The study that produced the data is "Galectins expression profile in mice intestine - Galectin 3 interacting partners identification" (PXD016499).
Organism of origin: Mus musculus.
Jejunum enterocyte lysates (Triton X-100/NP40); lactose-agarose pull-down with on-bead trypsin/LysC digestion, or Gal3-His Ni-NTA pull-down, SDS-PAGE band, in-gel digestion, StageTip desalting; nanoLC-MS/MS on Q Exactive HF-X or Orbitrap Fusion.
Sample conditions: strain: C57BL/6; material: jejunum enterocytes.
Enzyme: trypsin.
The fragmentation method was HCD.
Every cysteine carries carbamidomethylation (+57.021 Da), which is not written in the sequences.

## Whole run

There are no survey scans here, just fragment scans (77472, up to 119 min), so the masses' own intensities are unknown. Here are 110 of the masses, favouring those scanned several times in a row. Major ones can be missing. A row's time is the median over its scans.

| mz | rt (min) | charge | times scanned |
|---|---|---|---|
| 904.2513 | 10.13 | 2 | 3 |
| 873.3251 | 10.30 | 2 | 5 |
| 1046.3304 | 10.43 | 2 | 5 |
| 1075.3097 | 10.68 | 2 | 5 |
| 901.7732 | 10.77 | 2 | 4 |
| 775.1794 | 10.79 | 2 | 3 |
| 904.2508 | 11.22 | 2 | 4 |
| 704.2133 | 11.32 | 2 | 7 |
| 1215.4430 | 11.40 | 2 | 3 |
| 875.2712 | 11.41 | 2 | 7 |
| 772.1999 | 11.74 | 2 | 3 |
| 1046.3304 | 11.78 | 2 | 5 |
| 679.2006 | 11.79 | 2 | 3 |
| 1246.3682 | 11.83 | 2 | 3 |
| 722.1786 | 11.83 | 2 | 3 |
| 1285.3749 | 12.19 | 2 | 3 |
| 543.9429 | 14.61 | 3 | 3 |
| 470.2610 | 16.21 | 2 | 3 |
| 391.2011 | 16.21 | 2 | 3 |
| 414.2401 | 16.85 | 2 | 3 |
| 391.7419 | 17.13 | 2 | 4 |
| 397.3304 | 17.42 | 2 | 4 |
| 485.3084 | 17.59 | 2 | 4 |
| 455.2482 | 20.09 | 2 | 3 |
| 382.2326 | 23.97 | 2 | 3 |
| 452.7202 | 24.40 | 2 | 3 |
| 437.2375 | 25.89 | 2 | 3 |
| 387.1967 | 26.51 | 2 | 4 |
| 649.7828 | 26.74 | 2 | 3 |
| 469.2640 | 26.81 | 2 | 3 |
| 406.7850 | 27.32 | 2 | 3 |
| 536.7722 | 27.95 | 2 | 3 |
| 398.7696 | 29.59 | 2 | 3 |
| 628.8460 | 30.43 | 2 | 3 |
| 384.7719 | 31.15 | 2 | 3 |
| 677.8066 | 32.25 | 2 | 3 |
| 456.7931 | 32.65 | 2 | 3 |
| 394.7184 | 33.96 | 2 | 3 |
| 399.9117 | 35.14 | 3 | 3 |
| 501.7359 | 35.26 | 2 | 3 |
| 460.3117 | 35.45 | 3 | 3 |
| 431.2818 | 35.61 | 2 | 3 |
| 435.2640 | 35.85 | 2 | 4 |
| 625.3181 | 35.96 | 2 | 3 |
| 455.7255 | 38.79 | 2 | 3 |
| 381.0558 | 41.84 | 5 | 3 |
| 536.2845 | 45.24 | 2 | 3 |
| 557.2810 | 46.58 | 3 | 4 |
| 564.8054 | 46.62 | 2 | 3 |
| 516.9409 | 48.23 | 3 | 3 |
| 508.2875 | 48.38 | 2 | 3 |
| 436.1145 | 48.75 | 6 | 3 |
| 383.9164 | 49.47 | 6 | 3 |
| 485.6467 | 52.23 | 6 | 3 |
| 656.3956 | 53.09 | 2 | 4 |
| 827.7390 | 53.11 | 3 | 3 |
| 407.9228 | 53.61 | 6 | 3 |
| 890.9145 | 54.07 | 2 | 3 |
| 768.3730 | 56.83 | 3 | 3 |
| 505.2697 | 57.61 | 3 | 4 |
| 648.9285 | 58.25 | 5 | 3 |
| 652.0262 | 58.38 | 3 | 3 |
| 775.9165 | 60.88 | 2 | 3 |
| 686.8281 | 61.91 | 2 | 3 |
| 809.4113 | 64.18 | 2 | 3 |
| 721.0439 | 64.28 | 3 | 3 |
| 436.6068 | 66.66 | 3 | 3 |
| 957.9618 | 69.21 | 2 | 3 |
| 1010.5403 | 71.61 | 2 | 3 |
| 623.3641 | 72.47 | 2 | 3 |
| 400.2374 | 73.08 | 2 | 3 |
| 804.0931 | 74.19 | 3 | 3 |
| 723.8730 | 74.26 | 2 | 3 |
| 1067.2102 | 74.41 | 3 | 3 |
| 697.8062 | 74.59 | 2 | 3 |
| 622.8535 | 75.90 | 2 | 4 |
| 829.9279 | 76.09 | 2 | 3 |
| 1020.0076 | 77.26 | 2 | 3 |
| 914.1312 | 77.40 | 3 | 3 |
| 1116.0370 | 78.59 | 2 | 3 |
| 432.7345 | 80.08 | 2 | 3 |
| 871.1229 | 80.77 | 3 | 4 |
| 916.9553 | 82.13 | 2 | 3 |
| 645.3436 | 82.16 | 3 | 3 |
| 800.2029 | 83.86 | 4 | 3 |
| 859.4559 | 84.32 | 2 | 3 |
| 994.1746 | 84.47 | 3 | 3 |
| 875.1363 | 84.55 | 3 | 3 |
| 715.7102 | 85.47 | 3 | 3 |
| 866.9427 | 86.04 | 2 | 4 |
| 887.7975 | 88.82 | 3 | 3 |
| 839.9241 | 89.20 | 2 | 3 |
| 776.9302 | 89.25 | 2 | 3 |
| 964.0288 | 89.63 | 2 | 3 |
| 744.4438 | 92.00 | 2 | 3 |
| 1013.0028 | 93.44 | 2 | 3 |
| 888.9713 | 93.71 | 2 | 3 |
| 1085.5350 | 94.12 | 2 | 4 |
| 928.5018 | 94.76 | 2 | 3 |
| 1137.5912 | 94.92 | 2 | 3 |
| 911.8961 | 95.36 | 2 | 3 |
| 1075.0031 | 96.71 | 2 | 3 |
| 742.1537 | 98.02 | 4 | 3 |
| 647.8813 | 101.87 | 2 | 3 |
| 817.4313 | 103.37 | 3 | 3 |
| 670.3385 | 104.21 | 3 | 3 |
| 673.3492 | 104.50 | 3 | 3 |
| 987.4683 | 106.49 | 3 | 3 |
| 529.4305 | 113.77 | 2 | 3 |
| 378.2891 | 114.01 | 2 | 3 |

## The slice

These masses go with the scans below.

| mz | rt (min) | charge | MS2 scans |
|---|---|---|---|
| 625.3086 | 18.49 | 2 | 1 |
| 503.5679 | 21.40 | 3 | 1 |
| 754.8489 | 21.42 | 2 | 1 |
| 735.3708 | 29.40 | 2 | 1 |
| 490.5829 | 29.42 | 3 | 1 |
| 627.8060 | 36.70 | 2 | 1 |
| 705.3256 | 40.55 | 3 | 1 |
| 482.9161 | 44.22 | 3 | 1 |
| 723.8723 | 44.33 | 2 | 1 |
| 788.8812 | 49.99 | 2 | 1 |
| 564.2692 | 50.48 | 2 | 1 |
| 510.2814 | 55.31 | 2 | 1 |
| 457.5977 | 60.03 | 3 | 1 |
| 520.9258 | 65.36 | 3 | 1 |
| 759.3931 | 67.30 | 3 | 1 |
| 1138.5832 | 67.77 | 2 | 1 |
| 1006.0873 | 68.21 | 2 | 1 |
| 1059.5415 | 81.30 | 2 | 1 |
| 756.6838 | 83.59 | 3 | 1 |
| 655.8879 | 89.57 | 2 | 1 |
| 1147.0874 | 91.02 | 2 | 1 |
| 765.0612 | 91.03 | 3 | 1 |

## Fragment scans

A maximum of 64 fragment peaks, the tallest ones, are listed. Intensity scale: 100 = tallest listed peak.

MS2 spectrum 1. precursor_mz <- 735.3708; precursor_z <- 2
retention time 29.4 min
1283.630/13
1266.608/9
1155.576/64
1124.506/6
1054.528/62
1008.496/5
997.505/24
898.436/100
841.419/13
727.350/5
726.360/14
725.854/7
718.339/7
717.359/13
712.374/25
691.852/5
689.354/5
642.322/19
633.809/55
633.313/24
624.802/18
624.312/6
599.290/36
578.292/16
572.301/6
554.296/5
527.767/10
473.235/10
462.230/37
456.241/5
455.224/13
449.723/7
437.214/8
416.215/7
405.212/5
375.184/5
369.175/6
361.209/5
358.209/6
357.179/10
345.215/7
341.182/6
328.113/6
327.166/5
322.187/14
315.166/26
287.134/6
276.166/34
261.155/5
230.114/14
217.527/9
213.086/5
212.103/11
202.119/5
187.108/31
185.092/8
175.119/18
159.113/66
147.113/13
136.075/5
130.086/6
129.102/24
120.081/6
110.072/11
Fragment annotation:
y1 +R	175.119
y2 +T	276.166
y3 +E	405.212
y4 +G	462.230
y5 +H	599.290
y6 +L	712.374
y7 +E	841.419
y8 +G	898.436
y8^2+	449.723
y9 +V	997.505
y10 +G	1054.528
y10^2+	527.767
y11 +T	1155.576
y11^2+	578.292
y12 +Q	1283.630
y12^2+	642.322
y13^2+ +V	691.852
b2 +SV	187.108
b3 +Q	315.166
b4 +T	416.215
b5 +G	473.235
b6 +V	572.301
y12-NH3	1266.608
y12-H2O^2+	633.313
y12-NH3^2+	633.809
b5-H2O	455.224
b6-H2O	554.296
a2	159.113
precursor-H2O^2+	726.360
int(QT-CO)	202.119
int(QT-H2O)	212.103
int(QT)	230.114
int(QTG)	287.134
int(GELH)	437.214
imm(H)	110.072
Possible peptides:
#1 SVQTGVGELHGETR (99%)

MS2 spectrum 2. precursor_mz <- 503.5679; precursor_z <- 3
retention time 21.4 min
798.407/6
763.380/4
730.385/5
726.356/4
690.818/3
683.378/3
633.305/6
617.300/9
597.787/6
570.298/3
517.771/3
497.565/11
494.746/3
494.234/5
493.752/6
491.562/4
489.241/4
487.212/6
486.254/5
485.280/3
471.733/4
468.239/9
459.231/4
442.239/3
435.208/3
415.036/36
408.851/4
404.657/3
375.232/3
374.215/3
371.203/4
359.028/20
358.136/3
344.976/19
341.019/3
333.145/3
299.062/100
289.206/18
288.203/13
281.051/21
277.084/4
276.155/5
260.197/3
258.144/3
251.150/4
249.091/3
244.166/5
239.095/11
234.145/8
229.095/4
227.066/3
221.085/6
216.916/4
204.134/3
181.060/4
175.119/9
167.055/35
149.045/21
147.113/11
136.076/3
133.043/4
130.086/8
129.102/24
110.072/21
Fragment annotation:
y1 +K	147.113
y2 +S	234.145
y3 +H	371.203
y4 +A	442.239
y5 +Q	570.298
y6 +L	683.378
y7 +D	798.407
y8^2+ +H	468.239
y9^2+ +V	517.771
y10^2+ +C	597.787
y11^2+ +A	633.305
y12^2+ +D	690.818
y1-H2O	129.102
y1-NH3	130.086
y8-H2O^2+	459.231
b2-NH3	227.066
b7-H2O^2+	404.657
precursor-H2O^3+	497.565
imm(H)	110.072
imm(C(cam))	133.043
Possible peptides:
#1 QDACVHDLQAHSK (99%)
Probable second peptide in the scan: M(ox)ELQDQAR/2 at m/z 503.73, with y1 175.119, b2 277.084, y3 374.215, y4 489.241, y5 617.300, y6 730.385

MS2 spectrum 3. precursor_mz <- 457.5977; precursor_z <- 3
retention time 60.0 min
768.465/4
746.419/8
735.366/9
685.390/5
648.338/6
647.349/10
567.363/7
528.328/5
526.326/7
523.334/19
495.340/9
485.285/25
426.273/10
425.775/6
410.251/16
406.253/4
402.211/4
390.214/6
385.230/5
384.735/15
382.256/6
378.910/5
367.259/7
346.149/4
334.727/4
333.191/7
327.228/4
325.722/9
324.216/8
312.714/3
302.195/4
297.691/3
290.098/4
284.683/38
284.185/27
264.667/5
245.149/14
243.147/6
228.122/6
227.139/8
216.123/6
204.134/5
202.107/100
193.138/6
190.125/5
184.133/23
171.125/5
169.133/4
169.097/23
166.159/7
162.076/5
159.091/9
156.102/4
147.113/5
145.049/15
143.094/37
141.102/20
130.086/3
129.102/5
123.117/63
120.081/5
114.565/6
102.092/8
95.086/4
Fragment annotation:
y1 +K	147.113
y2 +W	333.191
y5 +SDL	648.338
y6 +S	735.366
b4	410.251
b5 +L	523.334
y1-H2O	129.102
y1-NH3	130.086
a4	382.256
a5	495.340
imm(W)	159.091
Possible peptides:
#1 RPGVLLSSDLWK (90%)

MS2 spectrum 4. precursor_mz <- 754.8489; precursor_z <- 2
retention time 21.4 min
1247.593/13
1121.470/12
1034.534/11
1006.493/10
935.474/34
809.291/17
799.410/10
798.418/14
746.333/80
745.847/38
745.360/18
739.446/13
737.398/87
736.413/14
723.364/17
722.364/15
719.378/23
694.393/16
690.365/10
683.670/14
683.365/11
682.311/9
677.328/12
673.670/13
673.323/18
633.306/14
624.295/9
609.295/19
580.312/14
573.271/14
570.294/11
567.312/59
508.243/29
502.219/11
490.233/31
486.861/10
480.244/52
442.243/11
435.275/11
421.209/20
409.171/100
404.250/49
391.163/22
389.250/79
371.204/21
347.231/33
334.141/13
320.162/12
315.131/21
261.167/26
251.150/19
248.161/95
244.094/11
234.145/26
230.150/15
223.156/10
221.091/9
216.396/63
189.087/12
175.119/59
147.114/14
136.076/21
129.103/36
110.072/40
The same neutral mass as scan 2, at another charge and at about the same time. Shared peaks include scan 2's y1, y2, y3, y4, y5, y7 and y11^2+.
Fragment annotation:
y1 +K	147.114
y2 +S	234.145
y3 +H	371.204
y4 +A	442.243
y5 +Q	570.294
y7 +DL	798.418
y8 +H	935.474
y9 +V	1034.534
y11^2+ +AC	633.306
b2 +QD	244.094
b3 +A	315.131
y1-H2O	129.103
y11-H2O	1247.593
y11-H2O^2+	624.295
y12-NH3^2+	682.311
b7-NH3	809.291
b10-NH3	1121.470
precursor-H2O^2+	745.847
precursor-NH3^2+	746.333
imm(H)	110.072
Possible peptides:
#1 QDACVHDLQAHSK (99%)

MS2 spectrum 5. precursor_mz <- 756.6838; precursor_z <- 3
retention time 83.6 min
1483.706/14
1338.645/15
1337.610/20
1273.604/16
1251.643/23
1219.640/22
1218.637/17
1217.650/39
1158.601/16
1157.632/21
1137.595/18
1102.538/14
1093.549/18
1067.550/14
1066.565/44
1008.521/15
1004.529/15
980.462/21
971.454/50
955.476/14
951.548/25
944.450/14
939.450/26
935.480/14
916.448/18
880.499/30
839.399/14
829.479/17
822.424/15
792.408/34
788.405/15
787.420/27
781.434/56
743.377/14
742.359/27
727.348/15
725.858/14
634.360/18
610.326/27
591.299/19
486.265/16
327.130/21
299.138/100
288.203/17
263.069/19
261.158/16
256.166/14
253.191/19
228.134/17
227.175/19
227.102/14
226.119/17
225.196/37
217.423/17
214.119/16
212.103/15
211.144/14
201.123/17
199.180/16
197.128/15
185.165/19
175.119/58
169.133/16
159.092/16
Fragment annotation:
y1 +R	175.119
y4 +CQK	591.299
y7 +EM(ox)L	980.462
y8 +L	1093.549
y10 +DE	1337.610
y11^2+ +I	725.858
y16^2+	971.454
b2 +YY	327.130
y6-CH4SO	787.420
y16-CH4SO^2+	939.450
a2	299.138
Possible peptides:
#1 YYGGTEFIDELEM(ox)LCQKR (90%)

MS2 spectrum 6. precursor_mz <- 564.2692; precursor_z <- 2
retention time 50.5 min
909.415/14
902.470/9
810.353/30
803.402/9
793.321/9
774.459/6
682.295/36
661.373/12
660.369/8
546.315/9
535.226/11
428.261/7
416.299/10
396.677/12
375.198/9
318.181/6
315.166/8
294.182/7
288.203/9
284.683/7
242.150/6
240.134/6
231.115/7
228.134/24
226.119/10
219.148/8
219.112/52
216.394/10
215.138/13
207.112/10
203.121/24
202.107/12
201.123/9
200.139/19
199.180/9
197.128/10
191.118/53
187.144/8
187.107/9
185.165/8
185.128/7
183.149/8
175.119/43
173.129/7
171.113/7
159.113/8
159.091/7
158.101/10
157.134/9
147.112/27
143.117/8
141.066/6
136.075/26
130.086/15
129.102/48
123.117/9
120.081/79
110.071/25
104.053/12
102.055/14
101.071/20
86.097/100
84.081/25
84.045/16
Fragment annotation:
y1 +R	175.119
y3 +AE	375.198
y4 +C	535.226
y5 +F	682.295
y6 +Q	810.353
y7 +V	909.415
b2 +AF	219.112
b3 +V	318.181
y6-NH3	793.321
y6-H2O^2+	396.677
a2	191.118
imm(E-H2O)	84.045
imm(Q)	101.071
imm(E)	102.055
imm(F)	120.081
Possible peptides:
#1 AFVQFCAER (99%)

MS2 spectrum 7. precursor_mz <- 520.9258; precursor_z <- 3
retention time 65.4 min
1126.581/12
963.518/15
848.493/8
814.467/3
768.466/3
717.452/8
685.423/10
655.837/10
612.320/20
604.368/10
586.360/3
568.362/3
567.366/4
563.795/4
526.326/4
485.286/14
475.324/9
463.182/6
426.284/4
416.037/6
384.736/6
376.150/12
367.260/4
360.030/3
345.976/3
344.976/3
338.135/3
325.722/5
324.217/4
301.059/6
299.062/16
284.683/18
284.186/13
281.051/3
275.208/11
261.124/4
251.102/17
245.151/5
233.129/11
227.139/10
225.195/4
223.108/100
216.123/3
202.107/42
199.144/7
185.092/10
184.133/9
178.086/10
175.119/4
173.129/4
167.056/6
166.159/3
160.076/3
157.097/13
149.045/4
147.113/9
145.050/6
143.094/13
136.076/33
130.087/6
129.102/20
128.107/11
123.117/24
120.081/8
Fragment annotation:
y1 +K	147.113
y2 +K	275.208
y4 +SI	475.324
y5 +E	604.368
y6 +L	717.452
y7 +M	848.493
y8 +D	963.518
y9 +Y	1126.581
y9^2+	563.795
y10^2+ +P	612.320
y11^2+ +S	655.837
b2 +SY	251.102
b3 +S	338.135
y1-H2O	129.102
y1-NH3	130.087
y5-H2O	586.360
a2	223.108
int(SP-CO)	157.097
int(SP)	185.092
int(PY-CO)	233.129
int(PY)	261.124
int(PYD)	376.150
int(SPYD)	463.182
imm(Y)	136.076
Possible peptides:
#1 SYSPYDMLESIKK (99%)

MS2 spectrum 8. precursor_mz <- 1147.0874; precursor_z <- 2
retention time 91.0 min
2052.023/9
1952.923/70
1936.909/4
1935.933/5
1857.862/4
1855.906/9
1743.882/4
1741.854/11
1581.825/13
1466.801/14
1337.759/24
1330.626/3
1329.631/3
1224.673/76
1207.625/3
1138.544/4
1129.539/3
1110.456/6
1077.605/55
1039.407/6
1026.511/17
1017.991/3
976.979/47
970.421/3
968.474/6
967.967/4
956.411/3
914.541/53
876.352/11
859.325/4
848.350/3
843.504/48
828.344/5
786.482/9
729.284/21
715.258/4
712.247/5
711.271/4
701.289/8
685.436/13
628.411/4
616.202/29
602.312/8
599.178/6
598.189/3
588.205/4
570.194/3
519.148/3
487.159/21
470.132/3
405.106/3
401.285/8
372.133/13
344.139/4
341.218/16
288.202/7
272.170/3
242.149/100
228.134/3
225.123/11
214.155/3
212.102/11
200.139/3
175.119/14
Fragment annotation:
y1 +R	175.119
y2 +L	288.202
y3 +L	401.285
y5 +NL	628.411
y6 +G	685.436
y7 +T	786.482
y8 +G	843.504
y9 +A	914.541
y10 +Y	1077.605
y11 +F	1224.673
y12 +I	1337.759
y13 +E	1466.801
y14 +D	1581.825
y15 +C	1741.854
y16 +N	1855.906
y17^2+ +P	976.979
y18 +V	2052.023
y18^2+	1026.511
b2 +IQ	242.149
b3 +V	341.218
b8	956.411
y17-NH3	1935.933
y17-H2O^2+	967.967
y17-NH3^2+	968.474
y18-NH3^2+	1017.991
b2-NH3	225.123
a2	214.155
int(QV-CO)	200.139
int(PN)	212.102
int(QV)	228.134
int(PNC)	372.133
int(CDE)	405.106
int(PNCD)	487.159
int(NCDE)	519.148
int(PNCDE)	616.202
int(PNCDEI)	729.284
Possible peptides:
#1 IQVPNCDEIFYAGTGNLLLR (99%)

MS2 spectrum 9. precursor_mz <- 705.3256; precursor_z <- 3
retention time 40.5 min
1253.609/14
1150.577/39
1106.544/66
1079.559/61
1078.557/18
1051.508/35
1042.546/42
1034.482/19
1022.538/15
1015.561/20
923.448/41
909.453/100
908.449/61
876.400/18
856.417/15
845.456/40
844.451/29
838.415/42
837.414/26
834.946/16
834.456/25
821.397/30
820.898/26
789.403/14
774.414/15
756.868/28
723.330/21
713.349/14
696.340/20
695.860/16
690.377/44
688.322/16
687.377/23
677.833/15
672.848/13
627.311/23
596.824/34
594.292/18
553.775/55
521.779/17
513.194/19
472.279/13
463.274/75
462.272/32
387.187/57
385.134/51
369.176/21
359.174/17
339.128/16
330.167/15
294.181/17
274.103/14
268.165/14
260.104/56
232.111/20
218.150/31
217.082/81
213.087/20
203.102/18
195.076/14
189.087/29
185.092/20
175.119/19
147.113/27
Fragment annotation:
y1 +K	147.113
y9	1106.544
y9^2+	553.775
y10 +F	1253.609
y10^2+	627.311
y11^2+ +T	677.833
y12^2+ +A	713.349
y13^2+ +S	756.868
y15^2+ +GA	820.898
y16^2+ +A	856.417
y7-H2O	844.451
y9-CH4SO	1042.546
y9-CH4SO^2+	521.779
b2-H2O	213.087
b4-H2O	385.134
b6-H2O	513.194
a2	203.102
int(TGD)	274.103
y15^2+ iso1	821.397
Possible peptides:
#1 ETGDAGASATFPM(ox)QCSALRK (85%)

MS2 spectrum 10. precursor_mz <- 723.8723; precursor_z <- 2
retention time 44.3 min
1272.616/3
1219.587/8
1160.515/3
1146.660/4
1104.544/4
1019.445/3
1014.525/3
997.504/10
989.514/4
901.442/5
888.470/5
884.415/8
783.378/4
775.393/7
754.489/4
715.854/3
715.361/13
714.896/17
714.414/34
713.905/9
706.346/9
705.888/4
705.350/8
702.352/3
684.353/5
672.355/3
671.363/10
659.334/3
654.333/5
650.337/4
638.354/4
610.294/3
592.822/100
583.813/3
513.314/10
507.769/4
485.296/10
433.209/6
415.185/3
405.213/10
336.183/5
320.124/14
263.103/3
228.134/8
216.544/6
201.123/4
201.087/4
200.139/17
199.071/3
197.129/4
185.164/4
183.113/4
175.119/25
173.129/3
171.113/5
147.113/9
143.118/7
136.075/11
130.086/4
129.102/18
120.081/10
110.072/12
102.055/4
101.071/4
Fragment annotation:
y1 +R	175.119
y4 +GPR	485.296
y6 +GE	671.363
y6^2+	336.183
y8 +TE	901.442
y9 +L	1014.525
y9^2+	507.769
y11^2+ +GI	592.822
y12^2+ +D	650.337
b2 +FD	263.103
b3 +G	320.124
b4 +I	433.209
b12	1272.616
y6-NH3	654.333
y7-NH3	783.378
y8-NH3	884.415
y9-NH3	997.504
y11-H2O^2+	583.813
a4	405.213
precursor-NH3^2+	715.361
int(GI-CO)	143.118
int(GI)	171.113
imm(E)	102.055
imm(F)	120.081
Possible peptides:
#1 FDGILTEGEGPRR (99%)

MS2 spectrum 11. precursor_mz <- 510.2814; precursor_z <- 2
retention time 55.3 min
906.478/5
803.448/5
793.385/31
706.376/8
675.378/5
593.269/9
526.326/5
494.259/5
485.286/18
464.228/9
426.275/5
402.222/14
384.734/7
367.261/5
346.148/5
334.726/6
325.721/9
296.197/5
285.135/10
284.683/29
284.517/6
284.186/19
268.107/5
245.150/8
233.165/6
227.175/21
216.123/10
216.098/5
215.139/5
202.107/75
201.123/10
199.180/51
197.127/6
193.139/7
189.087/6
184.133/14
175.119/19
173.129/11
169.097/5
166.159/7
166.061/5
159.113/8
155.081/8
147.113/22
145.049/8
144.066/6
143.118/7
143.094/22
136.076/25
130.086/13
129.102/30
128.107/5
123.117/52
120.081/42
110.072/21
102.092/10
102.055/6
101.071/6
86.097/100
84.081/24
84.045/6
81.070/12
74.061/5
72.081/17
Fragment annotation:
y1 +R	175.119
y4 +MAS	464.228
y5 +E	593.269
y7 +SL	793.385
y8 +L	906.478
b2 +IL	227.175
b3-H2O	296.197
a2	199.180
imm(E-H2O)	84.045
imm(L/I)	86.097
imm(E)	102.055
Possible peptides:
#1 ILSLEMASR (99%)

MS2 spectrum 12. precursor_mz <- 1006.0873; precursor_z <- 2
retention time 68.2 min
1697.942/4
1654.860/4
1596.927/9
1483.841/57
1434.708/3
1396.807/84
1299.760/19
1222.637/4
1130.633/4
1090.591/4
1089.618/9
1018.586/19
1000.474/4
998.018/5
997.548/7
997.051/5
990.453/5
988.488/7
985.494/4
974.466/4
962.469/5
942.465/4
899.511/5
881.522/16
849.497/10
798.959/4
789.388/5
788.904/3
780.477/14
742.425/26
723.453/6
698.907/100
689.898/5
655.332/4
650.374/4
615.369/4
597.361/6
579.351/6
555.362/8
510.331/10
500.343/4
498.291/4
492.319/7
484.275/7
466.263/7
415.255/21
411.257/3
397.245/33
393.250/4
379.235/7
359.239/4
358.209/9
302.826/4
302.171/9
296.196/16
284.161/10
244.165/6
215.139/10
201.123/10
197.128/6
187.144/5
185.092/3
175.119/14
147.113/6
Fragment annotation:
y1 +R	175.119
y3 +LA	359.239
y5 +PV	555.362
y7 +PA	723.453
y8 +G	780.477
y9 +T	881.522
y10 +H	1018.586
y11 +A	1089.618
y13 +PL	1299.760
y14 +P	1396.807
y14^2+	698.907
y15 +S	1483.841
y15^2+	742.425
y16 +I	1596.927
y16^2+	798.959
y17^2+ +T	849.497
b2 +LT	215.139
b4 +VT	415.255
b6 +IS	615.369
y14-H2O^2+	689.898
b2-H2O	197.128
b3-H2O	296.196
b4-H2O	397.245
b5-H2O	510.331
b6-H2O	597.361
a2	187.144
int(SP)	185.092
int(TV)	201.123
int(TVT-H2O)	284.161
int(TVT)	302.171
int(PPLA)	379.235
Possible peptides:
#1 LTVTISPPLAHTGPAPVLAR (99%)

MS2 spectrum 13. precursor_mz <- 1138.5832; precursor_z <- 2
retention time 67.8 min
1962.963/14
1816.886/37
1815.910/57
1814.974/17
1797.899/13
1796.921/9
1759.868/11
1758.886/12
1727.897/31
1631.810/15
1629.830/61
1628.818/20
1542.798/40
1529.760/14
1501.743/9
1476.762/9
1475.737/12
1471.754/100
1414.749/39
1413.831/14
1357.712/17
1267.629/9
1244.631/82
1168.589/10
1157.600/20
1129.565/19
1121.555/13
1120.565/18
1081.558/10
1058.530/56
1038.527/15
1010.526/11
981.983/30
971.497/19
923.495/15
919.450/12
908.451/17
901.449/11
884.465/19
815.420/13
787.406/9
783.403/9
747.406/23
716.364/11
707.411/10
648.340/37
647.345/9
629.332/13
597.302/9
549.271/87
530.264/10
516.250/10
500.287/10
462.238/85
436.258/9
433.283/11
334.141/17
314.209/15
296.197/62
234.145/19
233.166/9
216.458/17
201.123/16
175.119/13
Fragment annotation:
y2 +SK	234.145
y4 +PM	462.238
y5 +S	549.271
y6 +V	648.340
y7 +V	747.406
y8 +H	884.465
y9 +S	971.497
y10 +S	1058.530
y11 +V	1157.600
y12 +S	1244.631
y13 +I	1357.712
y14 +G	1414.749
y15 +G	1471.754
y16 +A	1542.798
y17 +S	1629.830
y17^2+	815.420
y18 +E	1758.886
y19^2+ +G	908.451
y20 +F	1962.963
y20^2+	981.983
y21^2+ +I	1038.527
b2 +VT	201.123
b3 +I	314.209
b6 +FGE	647.345
b10	919.450
b16	1529.760
b17 +V	1628.818
b18 +V	1727.897
b3-H2O	296.197
b5-H2O	500.287
b6-H2O	629.332
b7-H2O	716.364
b8-H2O	787.406
b10-H2O	901.449
b19-H2O	1796.921
int(FGE)	334.141
Possible peptides:
#1 VTIFGESAGGISVSSHVVSPMSK (99%)

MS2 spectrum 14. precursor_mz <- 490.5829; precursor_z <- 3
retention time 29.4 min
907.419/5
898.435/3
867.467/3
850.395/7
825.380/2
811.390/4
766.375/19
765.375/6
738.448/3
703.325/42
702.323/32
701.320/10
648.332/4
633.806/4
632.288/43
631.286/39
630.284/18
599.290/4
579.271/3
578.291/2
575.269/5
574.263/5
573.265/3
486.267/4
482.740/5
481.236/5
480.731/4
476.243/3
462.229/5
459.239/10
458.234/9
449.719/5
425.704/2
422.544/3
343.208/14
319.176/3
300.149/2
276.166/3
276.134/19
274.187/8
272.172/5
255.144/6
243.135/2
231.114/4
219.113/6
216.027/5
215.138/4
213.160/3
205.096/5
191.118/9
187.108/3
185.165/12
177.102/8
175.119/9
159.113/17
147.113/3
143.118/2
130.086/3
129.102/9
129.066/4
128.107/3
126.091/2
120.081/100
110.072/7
The same neutral mass as scan 1, at another charge and at about the same time. The peaks in common include scan 1's b2, y1, y2, y4, y5, y8, y8^2+ and y11^2+.
Fragment annotation:
y1 +R	175.119
y2 +T	276.166
y4 +GE	462.229
y5 +H	599.290
y5^2+	300.149
y8 +GEL	898.435
y8^2+	449.719
y11^2+ +TGV	578.291
b2 +SV	187.108
y12-NH3^2+	633.806
a2	159.113
imm(H)	110.072
Possible peptides:
#1 SVQTGVGELHGETR (90%)

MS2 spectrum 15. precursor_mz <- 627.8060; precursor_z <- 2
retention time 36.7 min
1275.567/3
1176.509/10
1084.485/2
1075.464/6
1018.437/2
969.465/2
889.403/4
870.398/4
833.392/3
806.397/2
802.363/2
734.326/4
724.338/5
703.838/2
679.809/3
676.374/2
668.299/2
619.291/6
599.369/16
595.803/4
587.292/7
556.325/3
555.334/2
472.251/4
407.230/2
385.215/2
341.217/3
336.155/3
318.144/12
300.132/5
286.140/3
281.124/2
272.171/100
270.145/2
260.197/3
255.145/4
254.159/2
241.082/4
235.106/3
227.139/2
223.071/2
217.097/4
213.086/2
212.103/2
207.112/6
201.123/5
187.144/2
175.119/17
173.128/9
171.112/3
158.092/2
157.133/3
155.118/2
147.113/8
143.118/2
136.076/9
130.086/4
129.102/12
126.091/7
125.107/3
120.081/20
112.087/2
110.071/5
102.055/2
Fragment annotation:
y1 +K	147.113
y2 +I	260.197
y3 +M(ox)	407.230
y7	870.398
y8 +V	969.465
y9 +D	1084.485
b1 +(ac)-K	171.112
b2 +D	286.140
b3 +V	385.215
y1-H2O	129.102
y1-NH3	130.086
y7-CH4SO	806.397
b6-NH3	668.299
a1	143.118
precursor-CH4SO^2+	595.803
precursor-NH3^2+	619.291
imm(Y)	136.076
Possible peptides:
#1 (ac)-KDVDNAYM(ox)IK (35%)

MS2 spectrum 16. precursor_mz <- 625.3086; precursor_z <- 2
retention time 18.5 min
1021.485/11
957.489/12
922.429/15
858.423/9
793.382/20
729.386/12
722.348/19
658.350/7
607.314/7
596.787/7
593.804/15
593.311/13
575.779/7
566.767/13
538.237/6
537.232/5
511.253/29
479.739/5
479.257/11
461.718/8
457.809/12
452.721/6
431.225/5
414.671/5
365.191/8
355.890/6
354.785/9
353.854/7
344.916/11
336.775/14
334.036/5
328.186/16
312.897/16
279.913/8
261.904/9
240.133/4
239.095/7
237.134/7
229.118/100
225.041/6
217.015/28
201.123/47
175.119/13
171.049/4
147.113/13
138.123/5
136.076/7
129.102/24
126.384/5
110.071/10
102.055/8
Fragment annotation:
y1 +K	147.113
y4 +ENM(ox)	537.232
y6 +GK	722.348
y7 +A	793.382
y8 +E	922.429
y8^2+	461.718
y9^2+ +V	511.253
b2 +VE	229.118
b3 +V	328.186
y1-H2O	129.102
y6-CH4SO	658.350
y7-CH4SO	729.386
y10-H2O^2+	566.767
a2	201.123
precursor-CH4SO^2+	593.311
imm(E)	102.055
Possible peptides:
#1 VEVEAGKENM(ox)K (99%)

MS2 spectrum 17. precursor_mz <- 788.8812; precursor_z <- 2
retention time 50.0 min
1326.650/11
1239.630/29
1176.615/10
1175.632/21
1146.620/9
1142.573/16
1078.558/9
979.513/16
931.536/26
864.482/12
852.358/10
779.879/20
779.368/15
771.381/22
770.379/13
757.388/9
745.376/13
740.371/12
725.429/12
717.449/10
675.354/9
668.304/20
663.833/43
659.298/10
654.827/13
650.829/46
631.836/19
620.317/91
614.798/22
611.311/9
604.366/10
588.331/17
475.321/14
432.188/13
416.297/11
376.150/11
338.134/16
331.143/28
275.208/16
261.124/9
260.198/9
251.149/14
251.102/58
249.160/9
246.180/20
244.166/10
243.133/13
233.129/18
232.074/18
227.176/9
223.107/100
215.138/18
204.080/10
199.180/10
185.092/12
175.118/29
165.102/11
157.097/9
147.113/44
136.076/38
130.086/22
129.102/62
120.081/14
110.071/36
Against scan 7, this peptide measures about 15.99 Da heavier. The peaks in common include that scan's b2, b3, y1, y2, y4, y5 and y6. Shifted by that mass, divided by the ion's charge: scan 7's y7 to 864.482, y8 to 979.513, y9 to 1142.573, y10^2+ to 620.317, y11^2+ to 663.833.
Fragment annotation:
y1 +K	147.113
y2 +K	275.208
y4 +SI	475.321
y5 +E	604.366
y6 +L	717.449
y7 +M(ox)	864.482
y8 +D	979.513
y9 +Y	1142.573
y10 +P	1239.630
y10^2+	620.317
y11 +S	1326.650
y11^2+	663.833
b2 +SY	251.102
b3 +S	338.134
y1-H2O	129.102
y1-NH3	130.086
y10-CH4SO	1175.632
y10-H2O^2+	611.311
y11-CH4SO^2+	631.836
y11-H2O^2+	654.827
a2	223.107
precursor-H2O^2+	779.879
int(SP-CO)	157.097
int(SP)	185.092
int(LE-CO)	215.138
int(PY-CO)	233.129
int(LE)	243.133
int(PY)	261.124
int(PYD)	376.150
imm(Y)	136.076
Possible peptides:
#1 SYSPYDM(ox)LESIKK (99%)

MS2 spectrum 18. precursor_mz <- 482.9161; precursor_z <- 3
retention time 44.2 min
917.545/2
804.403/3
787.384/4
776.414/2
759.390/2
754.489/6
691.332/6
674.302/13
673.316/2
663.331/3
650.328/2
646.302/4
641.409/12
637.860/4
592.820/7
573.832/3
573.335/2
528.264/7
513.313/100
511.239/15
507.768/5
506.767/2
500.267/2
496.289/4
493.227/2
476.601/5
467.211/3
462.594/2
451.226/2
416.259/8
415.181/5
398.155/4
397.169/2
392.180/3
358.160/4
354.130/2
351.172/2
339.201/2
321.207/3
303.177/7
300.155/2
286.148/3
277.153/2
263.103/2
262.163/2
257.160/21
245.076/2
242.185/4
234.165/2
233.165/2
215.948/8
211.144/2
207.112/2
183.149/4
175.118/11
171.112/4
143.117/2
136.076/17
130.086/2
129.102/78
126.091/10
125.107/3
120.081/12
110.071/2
Same neutral mass as scan 10, in a different charge state and at about the same time. The peaks in common include that scan's b2, y1, y9^2+, y11^2+ and y12^2+.
Fragment annotation:
y1 +R	175.118
y8^2+	451.226
y9^2+ +L	507.768
y11^2+ +GI	592.820
y12^2+ +D	650.328
b2 +FD	263.103
imm(F)	120.081
Possible peptides:
#1 FDGILTEGEGPRR (90%)

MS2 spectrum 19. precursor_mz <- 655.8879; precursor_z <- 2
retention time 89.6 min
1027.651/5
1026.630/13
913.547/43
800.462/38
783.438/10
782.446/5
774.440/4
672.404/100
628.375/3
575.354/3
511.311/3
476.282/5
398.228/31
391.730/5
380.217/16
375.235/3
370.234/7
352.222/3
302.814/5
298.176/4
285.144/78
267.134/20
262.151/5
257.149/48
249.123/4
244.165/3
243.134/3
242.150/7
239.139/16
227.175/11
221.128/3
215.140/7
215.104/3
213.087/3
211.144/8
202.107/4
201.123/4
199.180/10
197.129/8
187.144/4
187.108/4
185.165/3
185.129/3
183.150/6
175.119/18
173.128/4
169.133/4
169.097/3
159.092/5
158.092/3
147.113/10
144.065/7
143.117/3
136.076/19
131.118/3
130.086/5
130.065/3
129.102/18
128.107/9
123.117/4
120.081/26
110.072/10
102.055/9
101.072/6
Fragment annotation:
y1 +R	175.119
y2 +S	262.151
y3 +I	375.235
y4 +T	476.282
y5 +V	575.354
y6 +P	672.404
y7 +Q	800.462
y8 +L	913.547
y9 +L	1026.630
b2 +(ac)-EL	285.144
b3 +L	398.228
b4 +L	511.311
y1-NH3	158.092
y7-H2O	782.446
y7-NH3	783.438
y7-H2O^2+	391.730
b2-H2O	267.134
b3-H2O	380.217
a1	144.065
a2	257.149
a3	370.234
int(PV-CO)	169.133
int(VT-CO)	173.128
int(TI-CO)	187.144
int(PV)	197.129
int(LL-CO)	199.180
int(VT)	201.123
int(TI)	215.140
int(LL)	227.175
int(LQ)	242.150
int(PVT)	298.176
imm(Q)	101.072
imm(E)	102.055
Possible peptides:
#1 (ac)-ELLLQPVTISR (65%)

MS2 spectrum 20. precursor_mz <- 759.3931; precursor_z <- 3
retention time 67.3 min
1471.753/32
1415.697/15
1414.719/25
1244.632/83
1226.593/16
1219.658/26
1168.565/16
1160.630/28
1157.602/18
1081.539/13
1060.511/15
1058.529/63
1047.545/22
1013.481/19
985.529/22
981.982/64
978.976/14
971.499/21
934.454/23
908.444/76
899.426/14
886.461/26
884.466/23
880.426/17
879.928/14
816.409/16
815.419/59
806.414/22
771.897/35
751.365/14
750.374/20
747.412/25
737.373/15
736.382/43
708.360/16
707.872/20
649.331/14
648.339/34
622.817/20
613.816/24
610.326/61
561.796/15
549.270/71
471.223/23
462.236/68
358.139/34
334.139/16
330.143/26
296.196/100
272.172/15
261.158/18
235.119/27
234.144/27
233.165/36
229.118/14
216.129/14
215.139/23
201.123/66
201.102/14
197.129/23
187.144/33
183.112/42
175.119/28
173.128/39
The same neutral mass as scan 13, in a different charge state and at about the same time. Shared peaks include scan 13's y10, y11, y12, y14, y15, y17^2+, y19^2+ and y20^2+.
Fragment annotation:
y2 +SK	234.144
y4 +PM	462.236
y5 +S	549.270
y6 +V	648.339
y7 +V	747.412
y8 +H	884.466
y9 +S	971.499
y10 +S	1058.529
y11 +V	1157.602
y12 +S	1244.632
y12^2+	622.817
y14 +GI	1414.719
y14^2+	707.872
y15 +G	1471.753
y15^2+	736.382
y16^2+ +A	771.897
y17^2+ +S	815.419
y18^2+ +E	879.928
y19^2+ +G	908.444
y20^2+ +F	981.982
b2 +VT	201.123
y12-H2O^2+	613.816
y17-H2O^2+	806.414
b2-H2O	183.112
b3-H2O	296.196
a2	173.128
int(TI-CO)	187.144
int(TI-H2O)	197.129
int(TI)	215.139
int(IF-CO)	233.165
int(IF)	261.158
int(FGE)	334.139
y18^2+ iso1	880.426
Possible peptides:
#1 VTIFGESAGGISVSSHVVSPMSK (99%)

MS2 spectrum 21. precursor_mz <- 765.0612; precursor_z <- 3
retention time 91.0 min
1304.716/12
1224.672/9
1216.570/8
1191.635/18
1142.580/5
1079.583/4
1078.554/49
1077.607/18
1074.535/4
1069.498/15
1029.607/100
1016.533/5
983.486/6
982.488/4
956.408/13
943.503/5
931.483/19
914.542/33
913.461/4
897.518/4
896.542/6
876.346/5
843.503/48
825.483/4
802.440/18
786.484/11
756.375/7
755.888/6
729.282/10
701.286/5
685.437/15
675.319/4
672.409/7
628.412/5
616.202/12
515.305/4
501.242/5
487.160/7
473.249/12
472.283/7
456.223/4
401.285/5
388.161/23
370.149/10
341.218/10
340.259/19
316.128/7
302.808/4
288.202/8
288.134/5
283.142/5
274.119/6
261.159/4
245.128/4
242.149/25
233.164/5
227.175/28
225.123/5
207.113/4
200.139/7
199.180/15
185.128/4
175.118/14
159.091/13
Same neutral mass as scan 8, in a different charge state and at about the same time. The peaks in common include that scan's y3, y5, y6, y7, y8, y9, y10 and y11.
Fragment annotation:
y1 +R	175.118
y2 +L	288.202
y3 +L	401.285
y5 +NL	628.412
y6 +G	685.437
y7 +T	786.484
y8 +G	843.503
y9 +A	914.542
y10 +Y	1077.607
y11 +F	1224.672
b2 +IQ	242.149
b3 +V	341.218
b8	956.408
b9 +I	1069.498
b10 +F	1216.570
y9-NH3	897.518
b2-NH3	225.123
int(PNCD)	487.160
int(PNCDE)	616.202
int(PNCDEI)	729.282
Possible peptides:
#1 IQVPNCDEIFYAGTGNLLLR (99%)
Probable second peptide in the scan: ILLIFEGTNEILR/2 at m/z 765.95, with b2 227.175, b3 340.259, y7 802.440, y8 931.483, y9 1078.554, y10 1191.635, y11 1304.716

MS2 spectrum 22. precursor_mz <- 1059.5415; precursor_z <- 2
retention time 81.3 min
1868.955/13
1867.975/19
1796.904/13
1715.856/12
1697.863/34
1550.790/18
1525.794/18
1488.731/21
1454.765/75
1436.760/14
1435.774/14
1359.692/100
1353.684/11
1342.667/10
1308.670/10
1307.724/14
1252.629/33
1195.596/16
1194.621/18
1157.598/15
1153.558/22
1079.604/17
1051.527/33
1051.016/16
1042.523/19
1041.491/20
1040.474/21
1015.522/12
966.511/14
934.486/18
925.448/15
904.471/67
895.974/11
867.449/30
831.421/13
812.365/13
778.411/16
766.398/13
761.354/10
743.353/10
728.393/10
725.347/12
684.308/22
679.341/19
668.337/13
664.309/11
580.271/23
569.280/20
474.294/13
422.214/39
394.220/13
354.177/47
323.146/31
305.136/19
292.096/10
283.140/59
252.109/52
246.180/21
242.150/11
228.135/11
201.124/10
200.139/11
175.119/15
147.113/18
Fragment annotation:
y1 +K	147.113
y10	1157.598
y13 +PSL	1454.765
y14 +A	1525.794
y17^2+ +PGQ	904.471
b6	664.309
b7 +P	761.354
y13-H2O	1436.760
b7-H2O	743.353
a2	283.140
precursor-NH3^2+	1051.016
int(PGQA)	354.177
Possible peptides:
#1 FYPGQAPSLAENFAEHVLK (90%)
Probable second peptide in the scan: GM(ox)SLNLEPDNVGVVVFGNDK/2 at m/z 1060.52, with b3 292.096, y5 580.271, y6 679.341, y7 778.411, y13 1359.692, y14 1488.731, y16 1715.856

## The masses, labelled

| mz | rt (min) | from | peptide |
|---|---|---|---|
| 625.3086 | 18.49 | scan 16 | VEVEAGKENM(ox)K |
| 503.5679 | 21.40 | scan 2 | QDACVHDLQAHSK |
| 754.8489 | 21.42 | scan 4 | QDACVHDLQAHSK |
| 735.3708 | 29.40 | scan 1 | SVQTGVGELHGETR |
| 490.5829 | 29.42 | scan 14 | SVQTGVGELHGETR |
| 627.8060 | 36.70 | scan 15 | (ac)-KDVDNAYM(ox)IK (only a guess) |
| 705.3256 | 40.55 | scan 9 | ETGDAGASATFPM(ox)QCSALRK |
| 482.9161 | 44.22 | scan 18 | FDGILTEGEGPRR |
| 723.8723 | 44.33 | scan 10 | FDGILTEGEGPRR |
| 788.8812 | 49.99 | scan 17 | SYSPYDM(ox)LESIKK |
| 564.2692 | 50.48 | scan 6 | AFVQFCAER |
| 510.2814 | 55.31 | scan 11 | ILSLEMASR |
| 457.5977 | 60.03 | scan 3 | RPGVLLSSDLWK |
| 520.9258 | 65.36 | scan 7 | SYSPYDMLESIKK |
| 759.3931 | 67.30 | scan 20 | VTIFGESAGGISVSSHVVSPMSK |
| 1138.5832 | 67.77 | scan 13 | VTIFGESAGGISVSSHVVSPMSK |
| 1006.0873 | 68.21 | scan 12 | LTVTISPPLAHTGPAPVLAR |
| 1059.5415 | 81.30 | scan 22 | FYPGQAPSLAENFAEHVLK |
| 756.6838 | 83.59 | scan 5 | YYGGTEFIDELEM(ox)LCQKR |
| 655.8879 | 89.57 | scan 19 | (ac)-ELLLQPVTISR (uncertain) |
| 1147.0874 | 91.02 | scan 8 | IQVPNCDEIFYAGTGNLLLR |
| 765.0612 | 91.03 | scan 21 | IQVPNCDEIFYAGTGNLLLR |